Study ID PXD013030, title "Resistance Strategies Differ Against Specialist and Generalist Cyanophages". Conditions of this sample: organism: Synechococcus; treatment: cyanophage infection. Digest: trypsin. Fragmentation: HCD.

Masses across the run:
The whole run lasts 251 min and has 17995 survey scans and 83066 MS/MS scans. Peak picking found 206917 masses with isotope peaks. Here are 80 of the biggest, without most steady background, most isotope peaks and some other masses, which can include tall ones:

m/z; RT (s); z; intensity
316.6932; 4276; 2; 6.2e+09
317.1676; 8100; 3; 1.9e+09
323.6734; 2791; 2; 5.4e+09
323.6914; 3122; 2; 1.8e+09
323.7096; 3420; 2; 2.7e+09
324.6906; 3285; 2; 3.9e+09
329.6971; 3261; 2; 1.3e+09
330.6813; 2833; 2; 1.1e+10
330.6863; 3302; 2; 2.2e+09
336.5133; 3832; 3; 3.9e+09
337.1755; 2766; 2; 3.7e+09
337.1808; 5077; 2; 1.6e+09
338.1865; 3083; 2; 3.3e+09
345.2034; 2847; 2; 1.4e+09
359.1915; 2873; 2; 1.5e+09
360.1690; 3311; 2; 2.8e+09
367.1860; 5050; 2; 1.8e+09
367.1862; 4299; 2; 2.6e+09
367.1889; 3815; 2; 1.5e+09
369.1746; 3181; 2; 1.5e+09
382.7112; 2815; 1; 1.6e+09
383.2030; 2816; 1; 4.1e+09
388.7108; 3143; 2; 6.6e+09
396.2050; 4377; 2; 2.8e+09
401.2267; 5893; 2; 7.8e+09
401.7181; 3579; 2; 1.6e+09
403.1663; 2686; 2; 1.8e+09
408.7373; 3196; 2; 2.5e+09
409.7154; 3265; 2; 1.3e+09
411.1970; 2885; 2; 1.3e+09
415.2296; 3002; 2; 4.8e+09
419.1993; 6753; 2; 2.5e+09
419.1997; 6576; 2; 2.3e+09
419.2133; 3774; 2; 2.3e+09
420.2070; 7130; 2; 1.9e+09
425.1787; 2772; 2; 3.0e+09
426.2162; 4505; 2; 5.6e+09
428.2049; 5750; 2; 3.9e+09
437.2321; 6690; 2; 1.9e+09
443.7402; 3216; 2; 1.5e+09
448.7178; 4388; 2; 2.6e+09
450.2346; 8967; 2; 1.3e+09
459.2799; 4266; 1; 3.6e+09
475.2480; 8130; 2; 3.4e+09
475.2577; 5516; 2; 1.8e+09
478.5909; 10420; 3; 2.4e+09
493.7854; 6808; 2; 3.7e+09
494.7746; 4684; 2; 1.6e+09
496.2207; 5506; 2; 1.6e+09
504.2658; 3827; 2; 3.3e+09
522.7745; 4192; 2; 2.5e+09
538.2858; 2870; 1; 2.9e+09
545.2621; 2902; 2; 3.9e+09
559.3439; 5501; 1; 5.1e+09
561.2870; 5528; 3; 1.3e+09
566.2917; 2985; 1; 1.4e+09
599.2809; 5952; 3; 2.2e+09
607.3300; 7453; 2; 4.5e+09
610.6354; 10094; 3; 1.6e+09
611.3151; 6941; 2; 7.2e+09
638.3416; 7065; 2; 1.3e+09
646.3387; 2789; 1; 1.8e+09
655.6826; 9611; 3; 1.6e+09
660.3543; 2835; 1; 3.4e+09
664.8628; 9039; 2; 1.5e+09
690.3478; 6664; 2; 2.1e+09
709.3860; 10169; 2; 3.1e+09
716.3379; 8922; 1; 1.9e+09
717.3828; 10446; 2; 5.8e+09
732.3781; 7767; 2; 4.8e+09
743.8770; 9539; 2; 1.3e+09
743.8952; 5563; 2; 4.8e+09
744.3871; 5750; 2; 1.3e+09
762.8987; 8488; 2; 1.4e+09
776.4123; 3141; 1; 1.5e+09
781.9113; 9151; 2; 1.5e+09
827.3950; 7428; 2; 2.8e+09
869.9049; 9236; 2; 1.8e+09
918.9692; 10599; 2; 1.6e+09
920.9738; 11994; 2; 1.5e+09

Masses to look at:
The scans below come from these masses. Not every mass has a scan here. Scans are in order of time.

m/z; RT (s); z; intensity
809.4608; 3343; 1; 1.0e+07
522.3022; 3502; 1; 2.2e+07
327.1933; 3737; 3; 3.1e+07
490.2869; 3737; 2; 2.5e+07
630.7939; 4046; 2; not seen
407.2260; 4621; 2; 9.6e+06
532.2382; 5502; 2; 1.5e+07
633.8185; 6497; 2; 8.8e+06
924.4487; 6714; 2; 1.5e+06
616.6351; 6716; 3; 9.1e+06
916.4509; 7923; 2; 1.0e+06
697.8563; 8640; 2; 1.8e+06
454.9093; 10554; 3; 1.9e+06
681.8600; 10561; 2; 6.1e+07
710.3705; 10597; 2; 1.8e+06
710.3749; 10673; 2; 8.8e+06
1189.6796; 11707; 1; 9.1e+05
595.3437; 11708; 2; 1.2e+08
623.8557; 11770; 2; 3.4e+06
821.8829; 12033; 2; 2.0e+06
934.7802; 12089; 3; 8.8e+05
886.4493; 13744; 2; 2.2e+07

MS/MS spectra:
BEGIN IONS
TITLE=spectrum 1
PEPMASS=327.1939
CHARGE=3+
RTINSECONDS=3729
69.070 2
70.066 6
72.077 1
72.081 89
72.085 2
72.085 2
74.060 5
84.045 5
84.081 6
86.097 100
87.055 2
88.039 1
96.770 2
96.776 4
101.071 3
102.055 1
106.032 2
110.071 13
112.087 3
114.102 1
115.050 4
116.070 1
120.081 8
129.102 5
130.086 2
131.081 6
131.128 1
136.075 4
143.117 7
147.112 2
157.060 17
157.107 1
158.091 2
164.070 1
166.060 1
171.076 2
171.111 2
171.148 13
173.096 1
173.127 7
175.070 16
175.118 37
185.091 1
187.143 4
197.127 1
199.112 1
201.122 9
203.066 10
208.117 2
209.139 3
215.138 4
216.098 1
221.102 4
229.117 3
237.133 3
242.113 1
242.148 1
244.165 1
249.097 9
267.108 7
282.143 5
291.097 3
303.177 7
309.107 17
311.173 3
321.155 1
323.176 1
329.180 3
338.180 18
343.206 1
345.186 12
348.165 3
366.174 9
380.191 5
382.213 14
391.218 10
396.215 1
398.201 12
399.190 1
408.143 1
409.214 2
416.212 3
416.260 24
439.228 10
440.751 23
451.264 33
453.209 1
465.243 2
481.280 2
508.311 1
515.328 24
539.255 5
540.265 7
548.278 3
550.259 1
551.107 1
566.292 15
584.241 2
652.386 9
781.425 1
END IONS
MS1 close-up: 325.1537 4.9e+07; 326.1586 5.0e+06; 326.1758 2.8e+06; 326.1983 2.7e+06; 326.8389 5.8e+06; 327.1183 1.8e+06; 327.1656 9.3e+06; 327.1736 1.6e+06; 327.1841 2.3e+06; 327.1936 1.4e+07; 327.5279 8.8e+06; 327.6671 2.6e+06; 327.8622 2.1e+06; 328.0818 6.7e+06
Annotated peaks: 175.12 (y1 +R), 303.18 (y2 +Q), 416.26 (y3 +I), 515.33 (y4 +V), 652.39 (y5 +H), 781.43 (y6 +E), 391.22 (y6^2), 440.75 (y7^2 +V), 465.24 (b4), 157.11 (y1-H2O), 158.09 (y1-NH3), 382.21 (y6-H2O^2), 171.15 (a2), 201.12 (int(VE-CO)), 209.14 (int(HV-CO)), 229.12 (int(VE)), 237.13 (int(HV)), 242.15 (int(IQ)), 249.10 (int(EH-H2O)), 267.11 (int(EH)), 348.17 (int(VEH-H2O)), 366.17 (int(VEH)), 72.08 (V immonium), 84.05 (E-H2O immonium), 86.10 (L/I immonium), 101.07 (Q immonium), 102.06 (E immonium), 110.07 (H immonium), 112.09 (R-NH3 immonium)
Candidates:
1. VVEHVIQR [very strong]

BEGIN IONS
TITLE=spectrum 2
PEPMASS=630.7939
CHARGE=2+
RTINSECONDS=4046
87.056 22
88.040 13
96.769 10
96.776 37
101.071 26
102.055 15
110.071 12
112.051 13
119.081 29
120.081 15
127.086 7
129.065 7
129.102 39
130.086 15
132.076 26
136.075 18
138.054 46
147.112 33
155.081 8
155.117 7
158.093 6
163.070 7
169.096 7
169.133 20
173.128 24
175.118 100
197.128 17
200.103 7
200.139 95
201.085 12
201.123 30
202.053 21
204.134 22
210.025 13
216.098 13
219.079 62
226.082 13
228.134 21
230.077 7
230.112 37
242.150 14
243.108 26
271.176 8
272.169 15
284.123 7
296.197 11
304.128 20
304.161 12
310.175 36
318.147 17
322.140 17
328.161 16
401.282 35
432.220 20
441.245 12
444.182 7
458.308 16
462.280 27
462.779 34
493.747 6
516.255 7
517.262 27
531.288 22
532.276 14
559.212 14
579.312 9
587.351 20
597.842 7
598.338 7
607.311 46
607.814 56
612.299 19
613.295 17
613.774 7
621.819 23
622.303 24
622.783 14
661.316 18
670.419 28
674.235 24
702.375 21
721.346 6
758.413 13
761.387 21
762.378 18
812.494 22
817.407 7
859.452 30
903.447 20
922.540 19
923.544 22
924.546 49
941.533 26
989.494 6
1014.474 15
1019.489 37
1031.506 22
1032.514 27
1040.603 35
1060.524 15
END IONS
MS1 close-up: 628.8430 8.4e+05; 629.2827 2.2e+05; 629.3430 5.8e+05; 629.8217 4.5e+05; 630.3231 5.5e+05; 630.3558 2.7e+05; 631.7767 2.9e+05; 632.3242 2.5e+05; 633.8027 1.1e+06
Annotated peaks: 175.12 (y1 +R), 458.31 (y4 +AVI), 587.35 (y5 +E), 702.38 (y6 +N[Deamidated]), 817.41 (y7 +D), 444.18 (b4), 559.21 (b5 +D), 674.24 (b6 +N[Deamidated]), 158.09 (y1-NH3), 271.18 (y2-NH3), 88.04 (D immonium), 102.06 (E immonium)
Candidates:
1. GRDDDN[Deamidated]EAVIR [moderate]

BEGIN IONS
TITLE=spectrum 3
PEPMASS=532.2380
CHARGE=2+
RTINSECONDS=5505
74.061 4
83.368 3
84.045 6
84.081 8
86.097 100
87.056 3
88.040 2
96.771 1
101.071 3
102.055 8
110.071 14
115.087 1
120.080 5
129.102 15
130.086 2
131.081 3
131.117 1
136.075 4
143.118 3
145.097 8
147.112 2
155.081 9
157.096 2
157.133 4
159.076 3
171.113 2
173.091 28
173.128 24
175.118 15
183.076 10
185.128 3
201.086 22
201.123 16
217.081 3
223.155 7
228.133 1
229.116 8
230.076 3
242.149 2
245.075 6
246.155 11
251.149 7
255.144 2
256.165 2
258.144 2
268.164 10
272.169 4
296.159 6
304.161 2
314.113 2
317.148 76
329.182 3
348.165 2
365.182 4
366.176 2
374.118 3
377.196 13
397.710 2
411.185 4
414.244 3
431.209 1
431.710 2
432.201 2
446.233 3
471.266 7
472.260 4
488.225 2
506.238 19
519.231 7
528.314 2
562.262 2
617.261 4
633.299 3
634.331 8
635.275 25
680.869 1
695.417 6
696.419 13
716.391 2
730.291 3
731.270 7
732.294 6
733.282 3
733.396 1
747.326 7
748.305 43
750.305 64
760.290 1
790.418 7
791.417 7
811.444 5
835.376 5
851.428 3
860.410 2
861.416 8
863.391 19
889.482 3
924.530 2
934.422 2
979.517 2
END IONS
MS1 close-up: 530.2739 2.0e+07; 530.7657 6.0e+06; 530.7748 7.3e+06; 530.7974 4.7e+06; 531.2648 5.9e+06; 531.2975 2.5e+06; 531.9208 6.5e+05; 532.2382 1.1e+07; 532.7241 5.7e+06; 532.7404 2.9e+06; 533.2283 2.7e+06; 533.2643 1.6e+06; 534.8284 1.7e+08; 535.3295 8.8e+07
Annotated peaks: 175.12 (y1 +R), 246.16 (y2 +A), 377.20 (y3 +M), 506.24 (y4 +E), 635.28 (y5 +E), 750.31 (y6 +D), 863.39 (y7 +I), 432.20 (y7^2), 934.42 (y8 +A), 201.09 (b2 +EA), 488.23 (y4-H2O), 732.29 (y6-H2O), 733.28 (y6-NH3), 183.08 (b2-H2O), 296.16 (b3-H2O), 411.19 (b4-H2O), 102.06 (a1), 173.09 (a2), 157.13 (int(AI-CO)), 185.13 (int(AI)), 201.12 (int(ID-CO)), 217.08 (int(DE-CO)), 229.12 (int(ID)), 245.08 (int(DE)), 374.12 (int(DEE)), 84.05 (E-H2O immonium), 86.10 (L/I immonium), 88.04 (D immonium)
Candidates:
1. EAIDEEMAR [very strong]

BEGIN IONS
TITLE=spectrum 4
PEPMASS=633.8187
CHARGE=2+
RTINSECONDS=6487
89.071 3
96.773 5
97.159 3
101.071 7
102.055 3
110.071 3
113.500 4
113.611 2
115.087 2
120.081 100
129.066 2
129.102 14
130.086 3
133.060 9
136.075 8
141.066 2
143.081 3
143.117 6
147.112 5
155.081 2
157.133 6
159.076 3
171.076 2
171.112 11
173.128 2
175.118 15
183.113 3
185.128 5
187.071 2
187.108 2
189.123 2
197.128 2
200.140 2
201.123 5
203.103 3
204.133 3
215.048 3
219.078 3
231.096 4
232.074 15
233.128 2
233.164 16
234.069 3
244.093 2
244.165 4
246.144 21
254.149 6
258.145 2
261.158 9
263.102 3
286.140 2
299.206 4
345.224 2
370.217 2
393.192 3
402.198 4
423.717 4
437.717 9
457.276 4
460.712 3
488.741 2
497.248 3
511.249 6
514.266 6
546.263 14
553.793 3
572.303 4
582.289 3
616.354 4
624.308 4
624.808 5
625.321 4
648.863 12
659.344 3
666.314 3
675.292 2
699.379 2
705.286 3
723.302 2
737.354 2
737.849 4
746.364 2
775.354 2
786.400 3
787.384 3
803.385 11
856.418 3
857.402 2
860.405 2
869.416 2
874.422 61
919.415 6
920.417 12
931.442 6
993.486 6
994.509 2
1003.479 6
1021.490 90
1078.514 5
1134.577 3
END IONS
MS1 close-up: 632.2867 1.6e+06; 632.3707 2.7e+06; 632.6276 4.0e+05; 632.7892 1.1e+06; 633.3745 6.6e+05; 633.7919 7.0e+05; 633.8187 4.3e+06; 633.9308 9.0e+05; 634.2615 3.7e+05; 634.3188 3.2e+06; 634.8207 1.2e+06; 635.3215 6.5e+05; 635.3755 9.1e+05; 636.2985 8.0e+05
Annotated peaks: 133.06 (y2 +GG), 246.14 (y3 +I), 200.14 (b2 +KA), 299.21 (b3 +V), 457.28 (b5 +SA), 572.30 (b6 +D), 746.36 (b8 +SS), 803.39 (b9 +G), 402.20 (b9^2), 874.42 (b10 +A), 437.72 (b10^2), 1021.49 (b11 +F), 511.25 (b11^2), 1134.58 (b12 +I), 183.11 (b2-NH3), 393.19 (b9-H2O^2), 856.42 (b10-H2O), 857.40 (b10-NH3), 1003.48 (b11-H2O), 624.81 (precursor-H2O^2), 101.07 (int(GA-CO)), 129.07 (int(GA)), 141.07 (int(SA-H2O)), 143.12 (int(AV-CO)), 159.08 (int(SA)), 171.11 (int(AV)), 187.07 (int(AD)), 187.11 (int(VS)), 233.16 (int(FI-CO)), 258.15 (int(AVS)), 261.16 (int(FI)), 120.08 (F immonium)
Candidates:
1. KAVSADSSGAFIGG [very strong]

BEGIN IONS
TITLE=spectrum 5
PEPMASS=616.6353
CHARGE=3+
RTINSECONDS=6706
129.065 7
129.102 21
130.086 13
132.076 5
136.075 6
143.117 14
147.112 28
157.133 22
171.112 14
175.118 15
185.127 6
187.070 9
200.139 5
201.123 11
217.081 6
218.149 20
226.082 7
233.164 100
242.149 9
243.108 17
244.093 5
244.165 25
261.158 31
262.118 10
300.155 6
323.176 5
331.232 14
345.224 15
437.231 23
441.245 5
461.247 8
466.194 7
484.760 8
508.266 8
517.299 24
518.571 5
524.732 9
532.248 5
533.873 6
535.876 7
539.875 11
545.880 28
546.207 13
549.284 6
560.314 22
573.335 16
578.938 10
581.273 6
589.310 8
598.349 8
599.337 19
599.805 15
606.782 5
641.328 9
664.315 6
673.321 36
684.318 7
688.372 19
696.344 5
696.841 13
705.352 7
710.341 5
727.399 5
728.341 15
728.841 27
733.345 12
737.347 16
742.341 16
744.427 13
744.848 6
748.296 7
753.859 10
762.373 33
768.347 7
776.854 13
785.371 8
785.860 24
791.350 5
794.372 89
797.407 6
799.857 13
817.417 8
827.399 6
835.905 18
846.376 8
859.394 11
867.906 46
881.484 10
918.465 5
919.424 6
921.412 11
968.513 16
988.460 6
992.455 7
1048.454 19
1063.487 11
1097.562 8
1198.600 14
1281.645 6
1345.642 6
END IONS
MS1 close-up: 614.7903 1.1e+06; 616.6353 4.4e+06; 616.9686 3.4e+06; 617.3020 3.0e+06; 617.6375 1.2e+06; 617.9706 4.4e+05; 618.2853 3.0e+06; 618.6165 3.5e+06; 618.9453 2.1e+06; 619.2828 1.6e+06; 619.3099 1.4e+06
Annotated peaks: 147.11 (y1 +K), 218.15 (y2 +A), 331.23 (y3 +L), 517.30 (y5 +GE), 744.43 (y7 +QV), 881.48 (y8 +H), 441.25 (y8^2), 968.51 (y9 +S), 484.76 (y9^2), 1097.56 (y10 +E), 549.28 (y10^2), 1198.60 (y11 +T), 599.81 (y11^2), 1345.64 (y12 +M[Oxidation]), 673.32 (y12^2), 737.35 (y13^2 +Q), 794.37 (y14^2 +N), 867.91 (y15^2 +F), 578.94 (y15^3), 261.16 (b2 +IF), 129.10 (y1-H2O), 130.09 (y1-NH3), 200.14 (y2-H2O), 201.12 (y2-NH3), 598.35 (y6-H2O), 599.34 (y6-NH3), 727.40 (y7-NH3), 1281.65 (y12-CH4SO), 641.33 (y12-CH4SO^2), 664.32 (y12-H2O^2), 705.35 (y13-CH4SO^2), 728.34 (y13-H2O^2), 728.84 (y13-NH3^2), 762.37 (y14-CH4SO^2), 785.37 (y14-H2O^2), 785.86 (y14-NH3^2), 835.91 (y15-CH4SO^2), 859.39 (y15-NH3^2), 233.16 (a2), 157.13 (int(LA-CO)), 185.13 (int(LA)), 187.07 (int(GE)), 217.08 (int(ES)), 243.11 (int(NQ)), 262.12 (int(FN)), 300.16 (int(GEL))
Candidates:
1. IFNQM[Oxidation]TESHQVGELAK [very strong]

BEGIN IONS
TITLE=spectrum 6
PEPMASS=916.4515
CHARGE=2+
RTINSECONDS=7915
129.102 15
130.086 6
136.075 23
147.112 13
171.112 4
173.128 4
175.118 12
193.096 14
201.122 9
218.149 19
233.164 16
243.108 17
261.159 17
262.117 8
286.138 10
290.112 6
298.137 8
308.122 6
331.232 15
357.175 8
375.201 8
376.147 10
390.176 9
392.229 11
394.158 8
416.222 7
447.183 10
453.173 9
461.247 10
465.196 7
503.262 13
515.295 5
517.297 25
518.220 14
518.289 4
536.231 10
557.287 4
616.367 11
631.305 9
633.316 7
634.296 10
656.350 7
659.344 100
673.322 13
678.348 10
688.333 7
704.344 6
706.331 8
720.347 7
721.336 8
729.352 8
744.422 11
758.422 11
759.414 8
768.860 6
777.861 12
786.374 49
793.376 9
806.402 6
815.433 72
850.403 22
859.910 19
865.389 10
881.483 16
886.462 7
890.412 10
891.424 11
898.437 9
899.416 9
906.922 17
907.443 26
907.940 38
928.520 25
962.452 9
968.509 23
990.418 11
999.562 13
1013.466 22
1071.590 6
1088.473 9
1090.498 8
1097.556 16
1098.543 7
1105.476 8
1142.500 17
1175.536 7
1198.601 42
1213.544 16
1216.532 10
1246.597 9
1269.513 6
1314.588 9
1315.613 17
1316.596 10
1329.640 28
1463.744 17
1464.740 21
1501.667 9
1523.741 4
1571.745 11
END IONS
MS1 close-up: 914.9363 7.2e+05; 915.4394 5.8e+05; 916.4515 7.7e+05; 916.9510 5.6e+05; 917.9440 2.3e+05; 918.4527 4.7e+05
Compared with scan 5, this peptide measures about 16.00 Da lighter. Recurring here: that scan's y2, y3, y5, y7, y8, y9, y10 and y11. Moved by the same mass, divided by the ion's charge: that scan's y12 to 1329.64, y13^2 to 729.35, y14^2 to 786.37, y15^2 to 859.91.
Annotated peaks: 147.11 (y1 +K), 218.15 (y2 +A), 331.23 (y3 +L), 517.30 (y5 +GE), 616.37 (y6 +V), 744.42 (y7 +Q), 881.48 (y8 +H), 968.51 (y9 +S), 1097.56 (y10 +E), 1198.60 (y11 +T), 1329.64 (y12 +M), 729.35 (y13^2 +Q), 1571.75 (y14 +N), 786.37 (y14^2), 859.91 (y15^2 +F), 261.16 (b2 +IF), 375.20 (b3 +N), 503.26 (b4 +Q), 634.30 (b5 +M), 1088.47 (b9), 1216.53 (b10 +Q), 1315.61 (b11 +V), 1501.67 (b13 +GE), 129.10 (y1-H2O), 130.09 (y1-NH3), 201.12 (y2-NH3), 720.35 (y13-H2O^2), 777.86 (y14-NH3^2), 536.23 (b9-NH3^2), 233.16 (a2), 907.44 (precursor-H2O^2), 907.94 (precursor-NH3^2), 286.14 (int(VGE)), 390.18 (int(FNQ))
Candidates:
1. IFNQMTESHQVGELAK [very strong]

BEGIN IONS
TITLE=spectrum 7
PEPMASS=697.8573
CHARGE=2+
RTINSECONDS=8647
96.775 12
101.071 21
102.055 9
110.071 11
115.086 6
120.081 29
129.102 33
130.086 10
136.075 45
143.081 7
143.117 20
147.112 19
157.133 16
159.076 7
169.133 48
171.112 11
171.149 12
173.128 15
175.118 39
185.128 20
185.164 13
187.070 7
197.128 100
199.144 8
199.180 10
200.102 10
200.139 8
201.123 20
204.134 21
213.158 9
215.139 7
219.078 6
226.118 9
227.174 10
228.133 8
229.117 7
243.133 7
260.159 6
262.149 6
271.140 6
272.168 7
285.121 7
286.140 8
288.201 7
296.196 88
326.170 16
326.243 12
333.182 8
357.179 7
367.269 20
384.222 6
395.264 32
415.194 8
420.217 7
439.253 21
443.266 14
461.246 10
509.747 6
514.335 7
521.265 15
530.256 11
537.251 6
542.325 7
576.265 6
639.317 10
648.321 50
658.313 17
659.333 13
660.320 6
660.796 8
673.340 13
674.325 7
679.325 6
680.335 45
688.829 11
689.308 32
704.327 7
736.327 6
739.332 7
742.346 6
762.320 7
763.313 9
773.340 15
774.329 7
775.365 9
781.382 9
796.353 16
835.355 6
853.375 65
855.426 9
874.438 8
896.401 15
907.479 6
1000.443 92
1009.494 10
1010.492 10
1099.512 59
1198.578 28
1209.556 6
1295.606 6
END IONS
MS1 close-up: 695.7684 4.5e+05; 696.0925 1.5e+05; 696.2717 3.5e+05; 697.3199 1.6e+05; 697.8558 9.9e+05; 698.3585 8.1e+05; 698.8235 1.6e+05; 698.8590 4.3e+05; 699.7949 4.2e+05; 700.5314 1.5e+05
Annotated peaks: 175.12 (y1 +R), 262.15 (y2 +S), 333.18 (y3 +A), 420.22 (y4 +S), 521.27 (y5 +T), 739.33 (y6 +W[Dioxidation]), 796.35 (y7 +G), 853.38 (y8 +G), 1000.44 (y9 +F), 1099.51 (y10 +V), 1198.58 (y11 +V), 648.32 (y12^2 +P), 197.13 (b2 +VP), 296.20 (b3 +V), 395.26 (b4 +V), 542.33 (b5 +F), 874.44 (b8 +GGW[Dioxidation]), 835.36 (y8-H2O), 639.32 (y12-H2O^2), 169.13 (a2), 367.27 (a4), 514.34 (a5), 159.08 (int(SA)), 171.15 (int(VV-CO)), 199.14 (int(VV)), 443.27 (int(PVVF)), 120.08 (F immonium)
Candidates:
1. VPVVFGGW[Dioxidation]TSASR [strong]

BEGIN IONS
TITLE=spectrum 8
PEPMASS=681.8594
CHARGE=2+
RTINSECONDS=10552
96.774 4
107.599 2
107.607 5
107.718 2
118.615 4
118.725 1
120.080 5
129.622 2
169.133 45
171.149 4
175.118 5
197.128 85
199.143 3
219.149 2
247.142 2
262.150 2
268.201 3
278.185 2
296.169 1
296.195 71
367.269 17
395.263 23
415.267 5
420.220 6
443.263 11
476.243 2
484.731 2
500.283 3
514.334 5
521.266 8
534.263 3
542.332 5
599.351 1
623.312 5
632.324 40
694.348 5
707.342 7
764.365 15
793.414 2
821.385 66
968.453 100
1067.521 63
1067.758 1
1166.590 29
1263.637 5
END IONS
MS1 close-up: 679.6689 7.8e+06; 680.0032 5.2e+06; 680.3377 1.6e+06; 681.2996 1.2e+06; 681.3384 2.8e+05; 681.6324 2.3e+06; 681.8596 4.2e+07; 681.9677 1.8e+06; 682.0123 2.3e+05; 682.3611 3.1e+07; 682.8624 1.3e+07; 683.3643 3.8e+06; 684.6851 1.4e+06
Against scan 7, the neutral mass is about 32.00 Da lighter. Shared peaks include scan 7's b2, b3, b4, b5, y1, y2, y4 and y5. Moved by the same mass: that scan's y6 to 707.34, y7 to 764.37, y8 to 821.39, y9 to 968.45, y10 to 1067.52.
Annotated peaks: 175.12 (y1 +R), 262.15 (y2 +S), 420.22 (y4 +SA), 521.27 (y5 +T), 707.34 (y6 +W), 764.37 (y7 +G), 821.39 (y8 +G), 968.45 (y9 +F), 484.73 (y9^2), 1067.52 (y10 +V), 534.26 (y10^2), 1166.59 (y11 +V), 1263.64 (y12 +P), 632.32 (y12^2), 197.13 (b2 +VP), 296.20 (b3 +V), 395.26 (b4 +V), 542.33 (b5 +F), 599.35 (b6 +G), 278.19 (b3-H2O), 169.13 (a2), 268.20 (a3), 367.27 (a4), 514.33 (a5), 171.15 (int(VV-CO)), 199.14 (int(VV)), 219.15 (int(VF-CO)), 247.14 (int(VF)), 443.26 (int(PVVF)), 500.28 (int(PVVFG)), 120.08 (F immonium)
Candidates:
1. VPVVFGGWTSASR [very strong]

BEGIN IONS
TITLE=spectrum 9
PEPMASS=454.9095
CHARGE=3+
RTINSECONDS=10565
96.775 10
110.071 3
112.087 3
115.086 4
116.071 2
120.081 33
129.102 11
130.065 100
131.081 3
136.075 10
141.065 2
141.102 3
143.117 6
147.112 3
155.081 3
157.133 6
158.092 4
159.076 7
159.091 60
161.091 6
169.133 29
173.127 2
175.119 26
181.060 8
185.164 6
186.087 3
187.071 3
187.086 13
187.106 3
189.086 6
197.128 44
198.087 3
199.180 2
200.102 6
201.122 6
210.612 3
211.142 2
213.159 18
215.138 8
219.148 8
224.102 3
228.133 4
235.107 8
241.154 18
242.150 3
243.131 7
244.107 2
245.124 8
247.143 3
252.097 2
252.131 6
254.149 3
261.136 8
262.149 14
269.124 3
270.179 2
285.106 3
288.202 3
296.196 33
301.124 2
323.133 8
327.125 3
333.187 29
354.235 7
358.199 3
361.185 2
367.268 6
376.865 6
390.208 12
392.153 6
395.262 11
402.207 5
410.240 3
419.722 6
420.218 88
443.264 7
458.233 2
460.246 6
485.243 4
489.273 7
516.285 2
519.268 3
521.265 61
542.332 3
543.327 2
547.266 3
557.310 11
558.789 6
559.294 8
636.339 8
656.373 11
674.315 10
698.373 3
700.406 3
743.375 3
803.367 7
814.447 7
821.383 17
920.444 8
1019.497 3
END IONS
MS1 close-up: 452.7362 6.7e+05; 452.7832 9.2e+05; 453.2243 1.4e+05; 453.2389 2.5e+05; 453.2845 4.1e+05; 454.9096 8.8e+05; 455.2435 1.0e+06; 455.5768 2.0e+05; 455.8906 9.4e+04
The same neutral mass as scan 8, at another charge and at about the same time. Recurring here: scan 8's b3, b4, b5, y1, y2, y4, y5 and y8.
Annotated peaks: 175.12 (y1 +R), 262.15 (y2 +S), 333.19 (y3 +A), 420.22 (y4 +S), 210.61 (y4^2), 521.27 (y5 +T), 261.14 (y5^2), 821.38 (y8 +GGW), 197.13 (b2 +VP), 296.20 (b3 +V), 395.26 (b4 +V), 542.33 (b5 +F), 656.37 (b7 +GG), 158.09 (y1-NH3), 245.12 (y2-NH3), 402.21 (y4-H2O), 252.13 (y5-H2O^2), 169.13 (a2), 367.27 (a4), 131.08 (int(SA-CO)), 141.07 (int(SA-H2O)), 159.08 (int(SA)), 161.09 (int(TS-CO)), 189.09 (int(TS)), 219.15 (int(VF-CO)), 244.11 (int(GW)), 247.14 (int(VF)), 361.19 (int(VFGG)), 443.26 (int(PVVF)), 557.31 (int(PVVFGG)), 112.09 (R-NH3 immonium), 120.08 (F immonium), 159.09 (W immonium)
Candidates:
1. VPVVFGGWTSASR [very strong]

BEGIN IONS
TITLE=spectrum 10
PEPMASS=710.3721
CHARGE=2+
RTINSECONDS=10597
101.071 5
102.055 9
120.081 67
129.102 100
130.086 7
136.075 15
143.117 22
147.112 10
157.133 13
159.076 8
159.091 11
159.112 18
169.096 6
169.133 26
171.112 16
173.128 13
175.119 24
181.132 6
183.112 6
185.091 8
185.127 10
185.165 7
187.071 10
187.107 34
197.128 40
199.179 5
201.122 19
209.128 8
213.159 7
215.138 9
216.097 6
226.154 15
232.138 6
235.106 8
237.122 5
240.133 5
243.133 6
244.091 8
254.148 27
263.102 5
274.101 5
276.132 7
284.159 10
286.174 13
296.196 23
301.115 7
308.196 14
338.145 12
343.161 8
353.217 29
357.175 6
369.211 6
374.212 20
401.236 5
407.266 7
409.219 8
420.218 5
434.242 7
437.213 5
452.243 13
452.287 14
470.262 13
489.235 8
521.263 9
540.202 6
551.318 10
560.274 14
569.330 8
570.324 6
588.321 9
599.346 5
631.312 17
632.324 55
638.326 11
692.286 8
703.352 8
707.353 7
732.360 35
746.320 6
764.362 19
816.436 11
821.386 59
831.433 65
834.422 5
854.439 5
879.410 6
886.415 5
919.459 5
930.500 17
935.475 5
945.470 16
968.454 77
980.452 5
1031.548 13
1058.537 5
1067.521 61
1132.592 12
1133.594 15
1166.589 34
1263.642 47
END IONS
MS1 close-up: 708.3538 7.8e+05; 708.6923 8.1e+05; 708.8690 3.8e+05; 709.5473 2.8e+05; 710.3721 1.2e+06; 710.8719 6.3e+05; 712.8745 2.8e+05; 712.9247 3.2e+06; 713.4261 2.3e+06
Against scan 9, this peptide measures about 57.02 Da heavier. The peaks in common include scan 9's y1, y4, y5 and y8. Moved by the same mass: that scan's b2 to 254.15, b3 to 353.22, b4 to 452.29.
Annotated peaks: 175.12 (y1 +R), 420.22 (y4 +SAS), 521.26 (y5 +T), 764.36 (y7 +GW), 821.39 (y8 +G), 968.45 (y9 +F), 1067.52 (y10 +V), 1166.59 (y11 +V), 1263.64 (y12 +P), 632.32 (y12^2), 254.15 (b2 +[Carbamidomethyl]-VP), 353.22 (b3 +V), 452.29 (b4 +V), 129.10 (a1), 226.15 (a2), 159.08 (int(SA)), 169.13 (int(PV-CO)), 197.13 (int(PV)), 296.20 (int(PVV)), 120.08 (F immonium), 159.09 (W immonium)
Candidates:
1. [Carbamidomethyl]-VPVVFGGWTSASR [strong]

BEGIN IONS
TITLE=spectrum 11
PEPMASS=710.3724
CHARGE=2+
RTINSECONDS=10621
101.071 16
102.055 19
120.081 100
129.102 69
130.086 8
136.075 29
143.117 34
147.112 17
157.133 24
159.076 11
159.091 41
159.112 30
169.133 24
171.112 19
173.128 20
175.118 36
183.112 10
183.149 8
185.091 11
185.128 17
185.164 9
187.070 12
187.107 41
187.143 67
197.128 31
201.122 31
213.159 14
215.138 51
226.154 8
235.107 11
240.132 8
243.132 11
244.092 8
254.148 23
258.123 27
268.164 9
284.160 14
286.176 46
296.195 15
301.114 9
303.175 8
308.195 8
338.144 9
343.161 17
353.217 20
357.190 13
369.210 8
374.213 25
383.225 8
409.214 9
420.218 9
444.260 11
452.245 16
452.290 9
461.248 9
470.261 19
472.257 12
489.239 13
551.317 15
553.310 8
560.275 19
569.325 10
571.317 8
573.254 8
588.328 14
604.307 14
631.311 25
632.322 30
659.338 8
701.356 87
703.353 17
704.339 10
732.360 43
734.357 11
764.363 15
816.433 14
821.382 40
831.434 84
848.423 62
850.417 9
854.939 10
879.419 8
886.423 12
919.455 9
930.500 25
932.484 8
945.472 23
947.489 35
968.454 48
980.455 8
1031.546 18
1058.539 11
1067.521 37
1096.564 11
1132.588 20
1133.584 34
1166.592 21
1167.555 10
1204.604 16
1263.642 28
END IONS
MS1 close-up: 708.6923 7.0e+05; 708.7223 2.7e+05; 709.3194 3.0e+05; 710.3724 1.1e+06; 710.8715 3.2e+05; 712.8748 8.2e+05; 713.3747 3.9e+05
The same precursor as scan 10 and at about the same time. The peaks in common include scan 10's y4, y7, y8, y9, y10, y11, y12 and y12^2.
Annotated peaks: 175.12 (y1 +R), 420.22 (y4 +SAS), 764.36 (y7 +GWT), 821.38 (y8 +G), 968.45 (y9 +F), 1067.52 (y10 +V), 1166.59 (y11 +V), 1263.64 (y12 +P), 632.32 (y12^2), 254.15 (b2 +[Carbamidomethyl]-VP), 353.22 (b3 +V), 452.29 (b4 +V), 129.10 (a1), 226.15 (a2), 701.36 (precursor-H2O^2), 296.20 (int(PVV)), 120.08 (F immonium), 159.09 (W immonium)
Candidates:
1. [Carbamidomethyl]-VPVVFGGWTSASR [strong]

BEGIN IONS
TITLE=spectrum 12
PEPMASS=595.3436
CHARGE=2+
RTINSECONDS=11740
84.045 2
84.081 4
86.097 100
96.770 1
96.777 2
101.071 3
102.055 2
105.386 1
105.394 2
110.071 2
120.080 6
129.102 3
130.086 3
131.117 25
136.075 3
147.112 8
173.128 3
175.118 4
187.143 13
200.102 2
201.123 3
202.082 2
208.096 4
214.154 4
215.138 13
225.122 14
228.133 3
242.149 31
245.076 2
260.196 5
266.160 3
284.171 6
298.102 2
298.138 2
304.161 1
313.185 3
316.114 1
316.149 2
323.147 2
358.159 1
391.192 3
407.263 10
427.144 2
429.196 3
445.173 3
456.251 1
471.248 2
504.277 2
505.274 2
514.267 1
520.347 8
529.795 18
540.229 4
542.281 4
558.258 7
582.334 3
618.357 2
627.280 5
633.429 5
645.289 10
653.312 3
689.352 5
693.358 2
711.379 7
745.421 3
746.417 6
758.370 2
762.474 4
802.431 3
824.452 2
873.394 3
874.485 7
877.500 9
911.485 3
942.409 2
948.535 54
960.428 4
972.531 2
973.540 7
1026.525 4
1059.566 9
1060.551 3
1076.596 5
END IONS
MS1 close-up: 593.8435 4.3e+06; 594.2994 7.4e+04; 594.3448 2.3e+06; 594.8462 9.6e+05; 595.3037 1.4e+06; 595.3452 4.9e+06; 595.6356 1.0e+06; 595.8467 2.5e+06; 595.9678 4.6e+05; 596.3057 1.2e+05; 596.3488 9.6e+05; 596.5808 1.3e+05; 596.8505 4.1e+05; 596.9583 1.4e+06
Annotated peaks: 147.11 (y1 +K), 260.20 (y2 +L), 407.26 (y3 +F), 520.35 (y4 +L), 633.43 (y5 +I), 762.47 (y6 +E), 877.50 (y7 +D), 948.54 (y8 +A), 1076.60 (y9 +Q), 242.15 (b2 +IQ), 313.19 (b3 +A), 129.10 (y1-H2O), 130.09 (y1-NH3), 1059.57 (y9-NH3), 529.80 (y9-H2O^2), 225.12 (b2-NH3), 540.23 (b5-NH3), 653.31 (b6-NH3), 214.15 (a2), 200.10 (int(QA)), 245.08 (int(DE)), 298.10 (int(ADE-H2O)), 316.11 (int(ADE)), 358.16 (int(DEI)), 429.20 (int(ADEI)), 84.05 (E-H2O immonium), 84.08 (K-NH3 immonium), 86.10 (L/I immonium), 101.07 (Q immonium), 102.06 (E immonium), 120.08 (F immonium)
Candidates:
1. IQADEILFLK [very strong]

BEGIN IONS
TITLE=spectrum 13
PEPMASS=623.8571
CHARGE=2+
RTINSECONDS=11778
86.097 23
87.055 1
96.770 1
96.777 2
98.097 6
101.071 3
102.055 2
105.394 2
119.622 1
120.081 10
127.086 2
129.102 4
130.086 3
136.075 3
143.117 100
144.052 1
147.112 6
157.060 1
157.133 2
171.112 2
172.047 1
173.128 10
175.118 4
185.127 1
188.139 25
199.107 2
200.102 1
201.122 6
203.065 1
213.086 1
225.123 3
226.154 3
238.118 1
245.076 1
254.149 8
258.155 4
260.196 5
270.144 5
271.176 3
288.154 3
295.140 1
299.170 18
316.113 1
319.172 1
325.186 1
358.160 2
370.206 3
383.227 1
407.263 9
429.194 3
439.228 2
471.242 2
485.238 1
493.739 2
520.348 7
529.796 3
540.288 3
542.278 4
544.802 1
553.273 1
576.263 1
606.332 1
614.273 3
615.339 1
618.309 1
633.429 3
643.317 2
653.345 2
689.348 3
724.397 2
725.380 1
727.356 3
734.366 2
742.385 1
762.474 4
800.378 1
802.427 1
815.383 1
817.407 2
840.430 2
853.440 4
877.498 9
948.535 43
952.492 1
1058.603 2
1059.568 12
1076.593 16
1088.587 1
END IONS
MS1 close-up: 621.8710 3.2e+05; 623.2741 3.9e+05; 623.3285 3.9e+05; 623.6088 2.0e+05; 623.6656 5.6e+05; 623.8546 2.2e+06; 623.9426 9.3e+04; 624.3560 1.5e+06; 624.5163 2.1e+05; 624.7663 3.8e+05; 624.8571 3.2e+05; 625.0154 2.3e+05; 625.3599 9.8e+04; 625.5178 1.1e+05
Against scan 12, this peptide measures about 57.03 Da heavier. Recurring here: that scan's y2, y3, y4, y5, y6, y7, y8 and y9. Shifted by that mass: that scan's b2 to 299.17, b3 to 370.21.
Annotated peaks: 147.11 (y1 +K), 260.20 (y2 +L), 407.26 (y3 +F), 520.35 (y4 +L), 633.43 (y5 +I), 762.47 (y6 +E), 877.50 (y7 +D), 948.54 (y8 +A), 1076.59 (y9 +Q), 171.11 (b1 +[Carbamidomethyl]-I), 299.17 (b2 +Q), 370.21 (b3 +A), 485.24 (b4 +D), 614.27 (b5 +E), 727.36 (b6 +I), 129.10 (y1-H2O), 130.09 (y1-NH3), 1059.57 (y9-NH3), 529.80 (y9-H2O^2), 143.12 (a1), 271.18 (a2), 615.34 (precursor-NH3^2), 200.10 (int(QA)), 245.08 (int(DE)), 316.11 (int(ADE)), 358.16 (int(DEI)), 429.19 (int(ADEI)), 471.24 (int(DEIL)), 86.10 (L/I immonium), 101.07 (Q immonium), 102.06 (E immonium), 120.08 (F immonium)
Candidates:
1. [Carbamidomethyl]-IQADEILFLK [strong]

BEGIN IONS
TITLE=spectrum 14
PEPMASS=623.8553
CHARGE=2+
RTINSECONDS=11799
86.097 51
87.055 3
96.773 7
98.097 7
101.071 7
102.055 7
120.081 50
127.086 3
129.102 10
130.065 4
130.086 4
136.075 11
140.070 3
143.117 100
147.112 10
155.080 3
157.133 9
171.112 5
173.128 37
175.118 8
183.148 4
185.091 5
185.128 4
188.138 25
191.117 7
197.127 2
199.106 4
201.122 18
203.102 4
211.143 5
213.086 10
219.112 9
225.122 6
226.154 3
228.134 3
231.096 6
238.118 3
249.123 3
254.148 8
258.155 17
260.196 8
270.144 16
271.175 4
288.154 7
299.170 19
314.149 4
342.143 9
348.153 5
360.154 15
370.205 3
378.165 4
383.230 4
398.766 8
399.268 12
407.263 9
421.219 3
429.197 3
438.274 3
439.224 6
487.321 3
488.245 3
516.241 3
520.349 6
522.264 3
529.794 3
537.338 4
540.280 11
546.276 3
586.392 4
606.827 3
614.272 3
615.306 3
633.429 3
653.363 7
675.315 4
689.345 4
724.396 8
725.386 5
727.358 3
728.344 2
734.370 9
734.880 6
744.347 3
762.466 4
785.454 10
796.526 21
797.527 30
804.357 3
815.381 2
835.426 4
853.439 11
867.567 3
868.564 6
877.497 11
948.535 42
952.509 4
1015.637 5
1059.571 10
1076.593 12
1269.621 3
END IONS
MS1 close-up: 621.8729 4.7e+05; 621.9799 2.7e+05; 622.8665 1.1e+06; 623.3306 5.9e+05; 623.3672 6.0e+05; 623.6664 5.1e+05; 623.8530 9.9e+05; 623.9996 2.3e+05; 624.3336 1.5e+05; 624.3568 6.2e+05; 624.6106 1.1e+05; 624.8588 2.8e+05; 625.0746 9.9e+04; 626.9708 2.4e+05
The same precursor as scan 13 and at about the same time. Recurring here: that scan's y2, y3, y4, y5, y6, y7, y8 and y9.
Annotated peaks: 147.11 (y1 +K), 260.20 (y2 +L), 407.26 (y3 +F), 520.35 (y4 +L), 633.43 (y5 +I), 762.47 (y6 +E), 877.50 (y7 +D), 948.54 (y8 +A), 1076.59 (y9 +Q), 171.11 (b1 +[Carbamidomethyl]-I), 299.17 (b2 +Q), 370.21 (b3 +A), 614.27 (b5 +DE), 727.36 (b6 +I), 129.10 (y1-H2O), 130.09 (y1-NH3), 1059.57 (y9-NH3), 529.79 (y9-H2O^2), 143.12 (a1), 271.18 (a2), 429.20 (int(ADEI)), 86.10 (L/I immonium), 101.07 (Q immonium), 102.06 (E immonium), 120.08 (F immonium)
Candidates:
1. [Carbamidomethyl]-IQADEILFLK [strong]

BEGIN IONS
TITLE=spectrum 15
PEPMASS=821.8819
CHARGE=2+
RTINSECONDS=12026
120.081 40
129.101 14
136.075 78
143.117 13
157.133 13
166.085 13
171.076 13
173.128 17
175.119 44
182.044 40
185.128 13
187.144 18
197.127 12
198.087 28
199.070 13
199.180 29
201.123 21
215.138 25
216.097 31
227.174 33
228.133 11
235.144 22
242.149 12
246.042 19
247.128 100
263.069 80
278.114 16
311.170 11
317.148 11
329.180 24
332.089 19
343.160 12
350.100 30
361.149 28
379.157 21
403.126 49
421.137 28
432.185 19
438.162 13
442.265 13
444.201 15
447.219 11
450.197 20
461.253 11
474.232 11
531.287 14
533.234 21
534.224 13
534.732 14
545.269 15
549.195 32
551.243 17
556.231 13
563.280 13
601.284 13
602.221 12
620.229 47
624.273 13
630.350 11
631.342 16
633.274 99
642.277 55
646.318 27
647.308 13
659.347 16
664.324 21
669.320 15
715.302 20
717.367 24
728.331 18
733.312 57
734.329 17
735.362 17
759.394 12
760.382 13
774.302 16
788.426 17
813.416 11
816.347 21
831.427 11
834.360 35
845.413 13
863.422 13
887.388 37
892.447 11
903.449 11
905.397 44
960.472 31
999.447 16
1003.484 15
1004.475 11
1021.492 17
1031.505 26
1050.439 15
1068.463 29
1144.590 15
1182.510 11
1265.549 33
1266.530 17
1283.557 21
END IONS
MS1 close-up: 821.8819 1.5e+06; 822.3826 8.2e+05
Annotated peaks: 247.13 (y2 +LD), 461.25 (y4 +TL), 263.07 (b2 +DM[Oxidation]), 350.10 (b3 +S), 421.14 (b4 +A), 549.20 (b5 +Q), 620.23 (b6 +A), 733.31 (b7 +L), 834.36 (b8 +T), 905.40 (b9 +A), 1068.46 (b10 +Y), 1182.51 (b11 +N), 1283.56 (b12 +T), 892.45 (y8-H2O), 199.07 (b2-CH4SO), 332.09 (b3-H2O), 403.13 (b4-H2O), 556.23 (b6-CH4SO), 602.22 (b6-H2O), 669.32 (b7-CH4SO), 715.30 (b7-H2O), 816.35 (b8-H2O), 887.39 (b9-H2O), 1050.44 (b10-H2O), 1265.55 (b12-H2O), 1266.53 (b12-NH3), 311.17 (int(NTL-H2O)), 329.18 (int(NTL)), 361.15 (int(YNT-H2O)), 379.16 (int(YNT)), 442.27 (int(NTLL)), 450.20 (int(TAYN)), 136.08 (Y immonium)
Candidates:
1. DM[Oxidation]SAQALTAYNTLLD [very strong]

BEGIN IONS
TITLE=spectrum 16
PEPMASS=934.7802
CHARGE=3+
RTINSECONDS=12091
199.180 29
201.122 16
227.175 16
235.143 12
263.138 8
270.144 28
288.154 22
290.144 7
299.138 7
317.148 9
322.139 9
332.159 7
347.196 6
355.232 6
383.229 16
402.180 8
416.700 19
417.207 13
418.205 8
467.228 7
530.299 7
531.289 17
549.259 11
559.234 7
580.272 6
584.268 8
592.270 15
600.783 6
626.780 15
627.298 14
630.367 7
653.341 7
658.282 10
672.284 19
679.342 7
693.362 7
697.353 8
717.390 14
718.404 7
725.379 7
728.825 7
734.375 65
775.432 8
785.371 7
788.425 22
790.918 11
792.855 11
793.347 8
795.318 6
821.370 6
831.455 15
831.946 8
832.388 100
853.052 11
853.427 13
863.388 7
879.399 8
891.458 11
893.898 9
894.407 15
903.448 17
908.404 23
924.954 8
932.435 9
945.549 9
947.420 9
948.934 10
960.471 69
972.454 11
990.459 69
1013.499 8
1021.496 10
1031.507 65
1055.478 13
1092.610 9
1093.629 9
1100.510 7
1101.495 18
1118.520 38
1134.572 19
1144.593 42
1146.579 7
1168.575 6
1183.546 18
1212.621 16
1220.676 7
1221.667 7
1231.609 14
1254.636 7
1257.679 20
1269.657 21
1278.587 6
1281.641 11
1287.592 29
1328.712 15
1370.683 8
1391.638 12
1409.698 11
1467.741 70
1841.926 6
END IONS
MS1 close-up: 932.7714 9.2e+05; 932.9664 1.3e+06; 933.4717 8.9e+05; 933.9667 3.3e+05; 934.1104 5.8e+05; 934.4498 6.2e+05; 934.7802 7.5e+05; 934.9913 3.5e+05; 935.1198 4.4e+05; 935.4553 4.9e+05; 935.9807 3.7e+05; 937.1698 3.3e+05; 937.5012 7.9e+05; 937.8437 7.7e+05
Annotated peaks: 549.26 (y5), 832.39 (y7 +PW), 416.70 (y7^2), 467.23 (y8^2 +T), 990.46 (y9 +G), 1118.52 (y10 +Q), 1231.61 (y11 +L), 1391.64 (y12 +C[Carbamidomethyl]), 1287.59 (y23^2), 227.18 (b2 +LL), 1021.50 (b10), 1134.57 (b11 +I), 1281.64 (b12 +F), 1409.70 (b13 +Q), 785.37 (b14^2 +C[Carbamidomethyl]), 972.45 (y9-H2O), 1100.51 (y10-H2O), 1101.50 (y10-NH3), 960.47 (y17-H2O^2), 1278.59 (y23-H2O^2), 932.44 (b9-H2O), 199.18 (a2), 402.18 (int(QC[Carbamidomethyl]L)), 658.28 (int(PWSDTA))
Candidates:
1. LLPADSEHSAIFQC[Carbamidomethyl]LQGTPWSDTAR as its M+2 isotope [strong]

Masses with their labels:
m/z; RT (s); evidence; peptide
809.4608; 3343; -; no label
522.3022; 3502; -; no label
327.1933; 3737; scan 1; VVEHVIQR
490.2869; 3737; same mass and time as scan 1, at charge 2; VVEHVIQR
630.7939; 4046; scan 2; GRDDDN[Deamidated]EAVIR (uncertain)
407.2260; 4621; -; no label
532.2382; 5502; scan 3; EAIDEEMAR
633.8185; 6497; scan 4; KAVSADSSGAFIGG
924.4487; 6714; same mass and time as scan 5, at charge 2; IFNQM[Oxidation]TESHQVGELAK
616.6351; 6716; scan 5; IFNQM[Oxidation]TESHQVGELAK
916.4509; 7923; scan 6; IFNQMTESHQVGELAK
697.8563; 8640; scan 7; VPVVFGGW[Dioxidation]TSASR
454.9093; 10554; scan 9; VPVVFGGWTSASR
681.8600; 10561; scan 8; VPVVFGGWTSASR
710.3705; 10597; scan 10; [Carbamidomethyl]-VPVVFGGWTSASR
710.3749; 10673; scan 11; [Carbamidomethyl]-VPVVFGGWTSASR
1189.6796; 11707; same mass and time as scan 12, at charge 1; IQADEILFLK
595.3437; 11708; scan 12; IQADEILFLK
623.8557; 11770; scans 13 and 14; [Carbamidomethyl]-IQADEILFLK
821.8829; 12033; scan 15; DM[Oxidation]SAQALTAYNTLLD
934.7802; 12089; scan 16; LLPADSEHSAIFQC[Carbamidomethyl]LQGTPWSDTAR as its M+2 isotope
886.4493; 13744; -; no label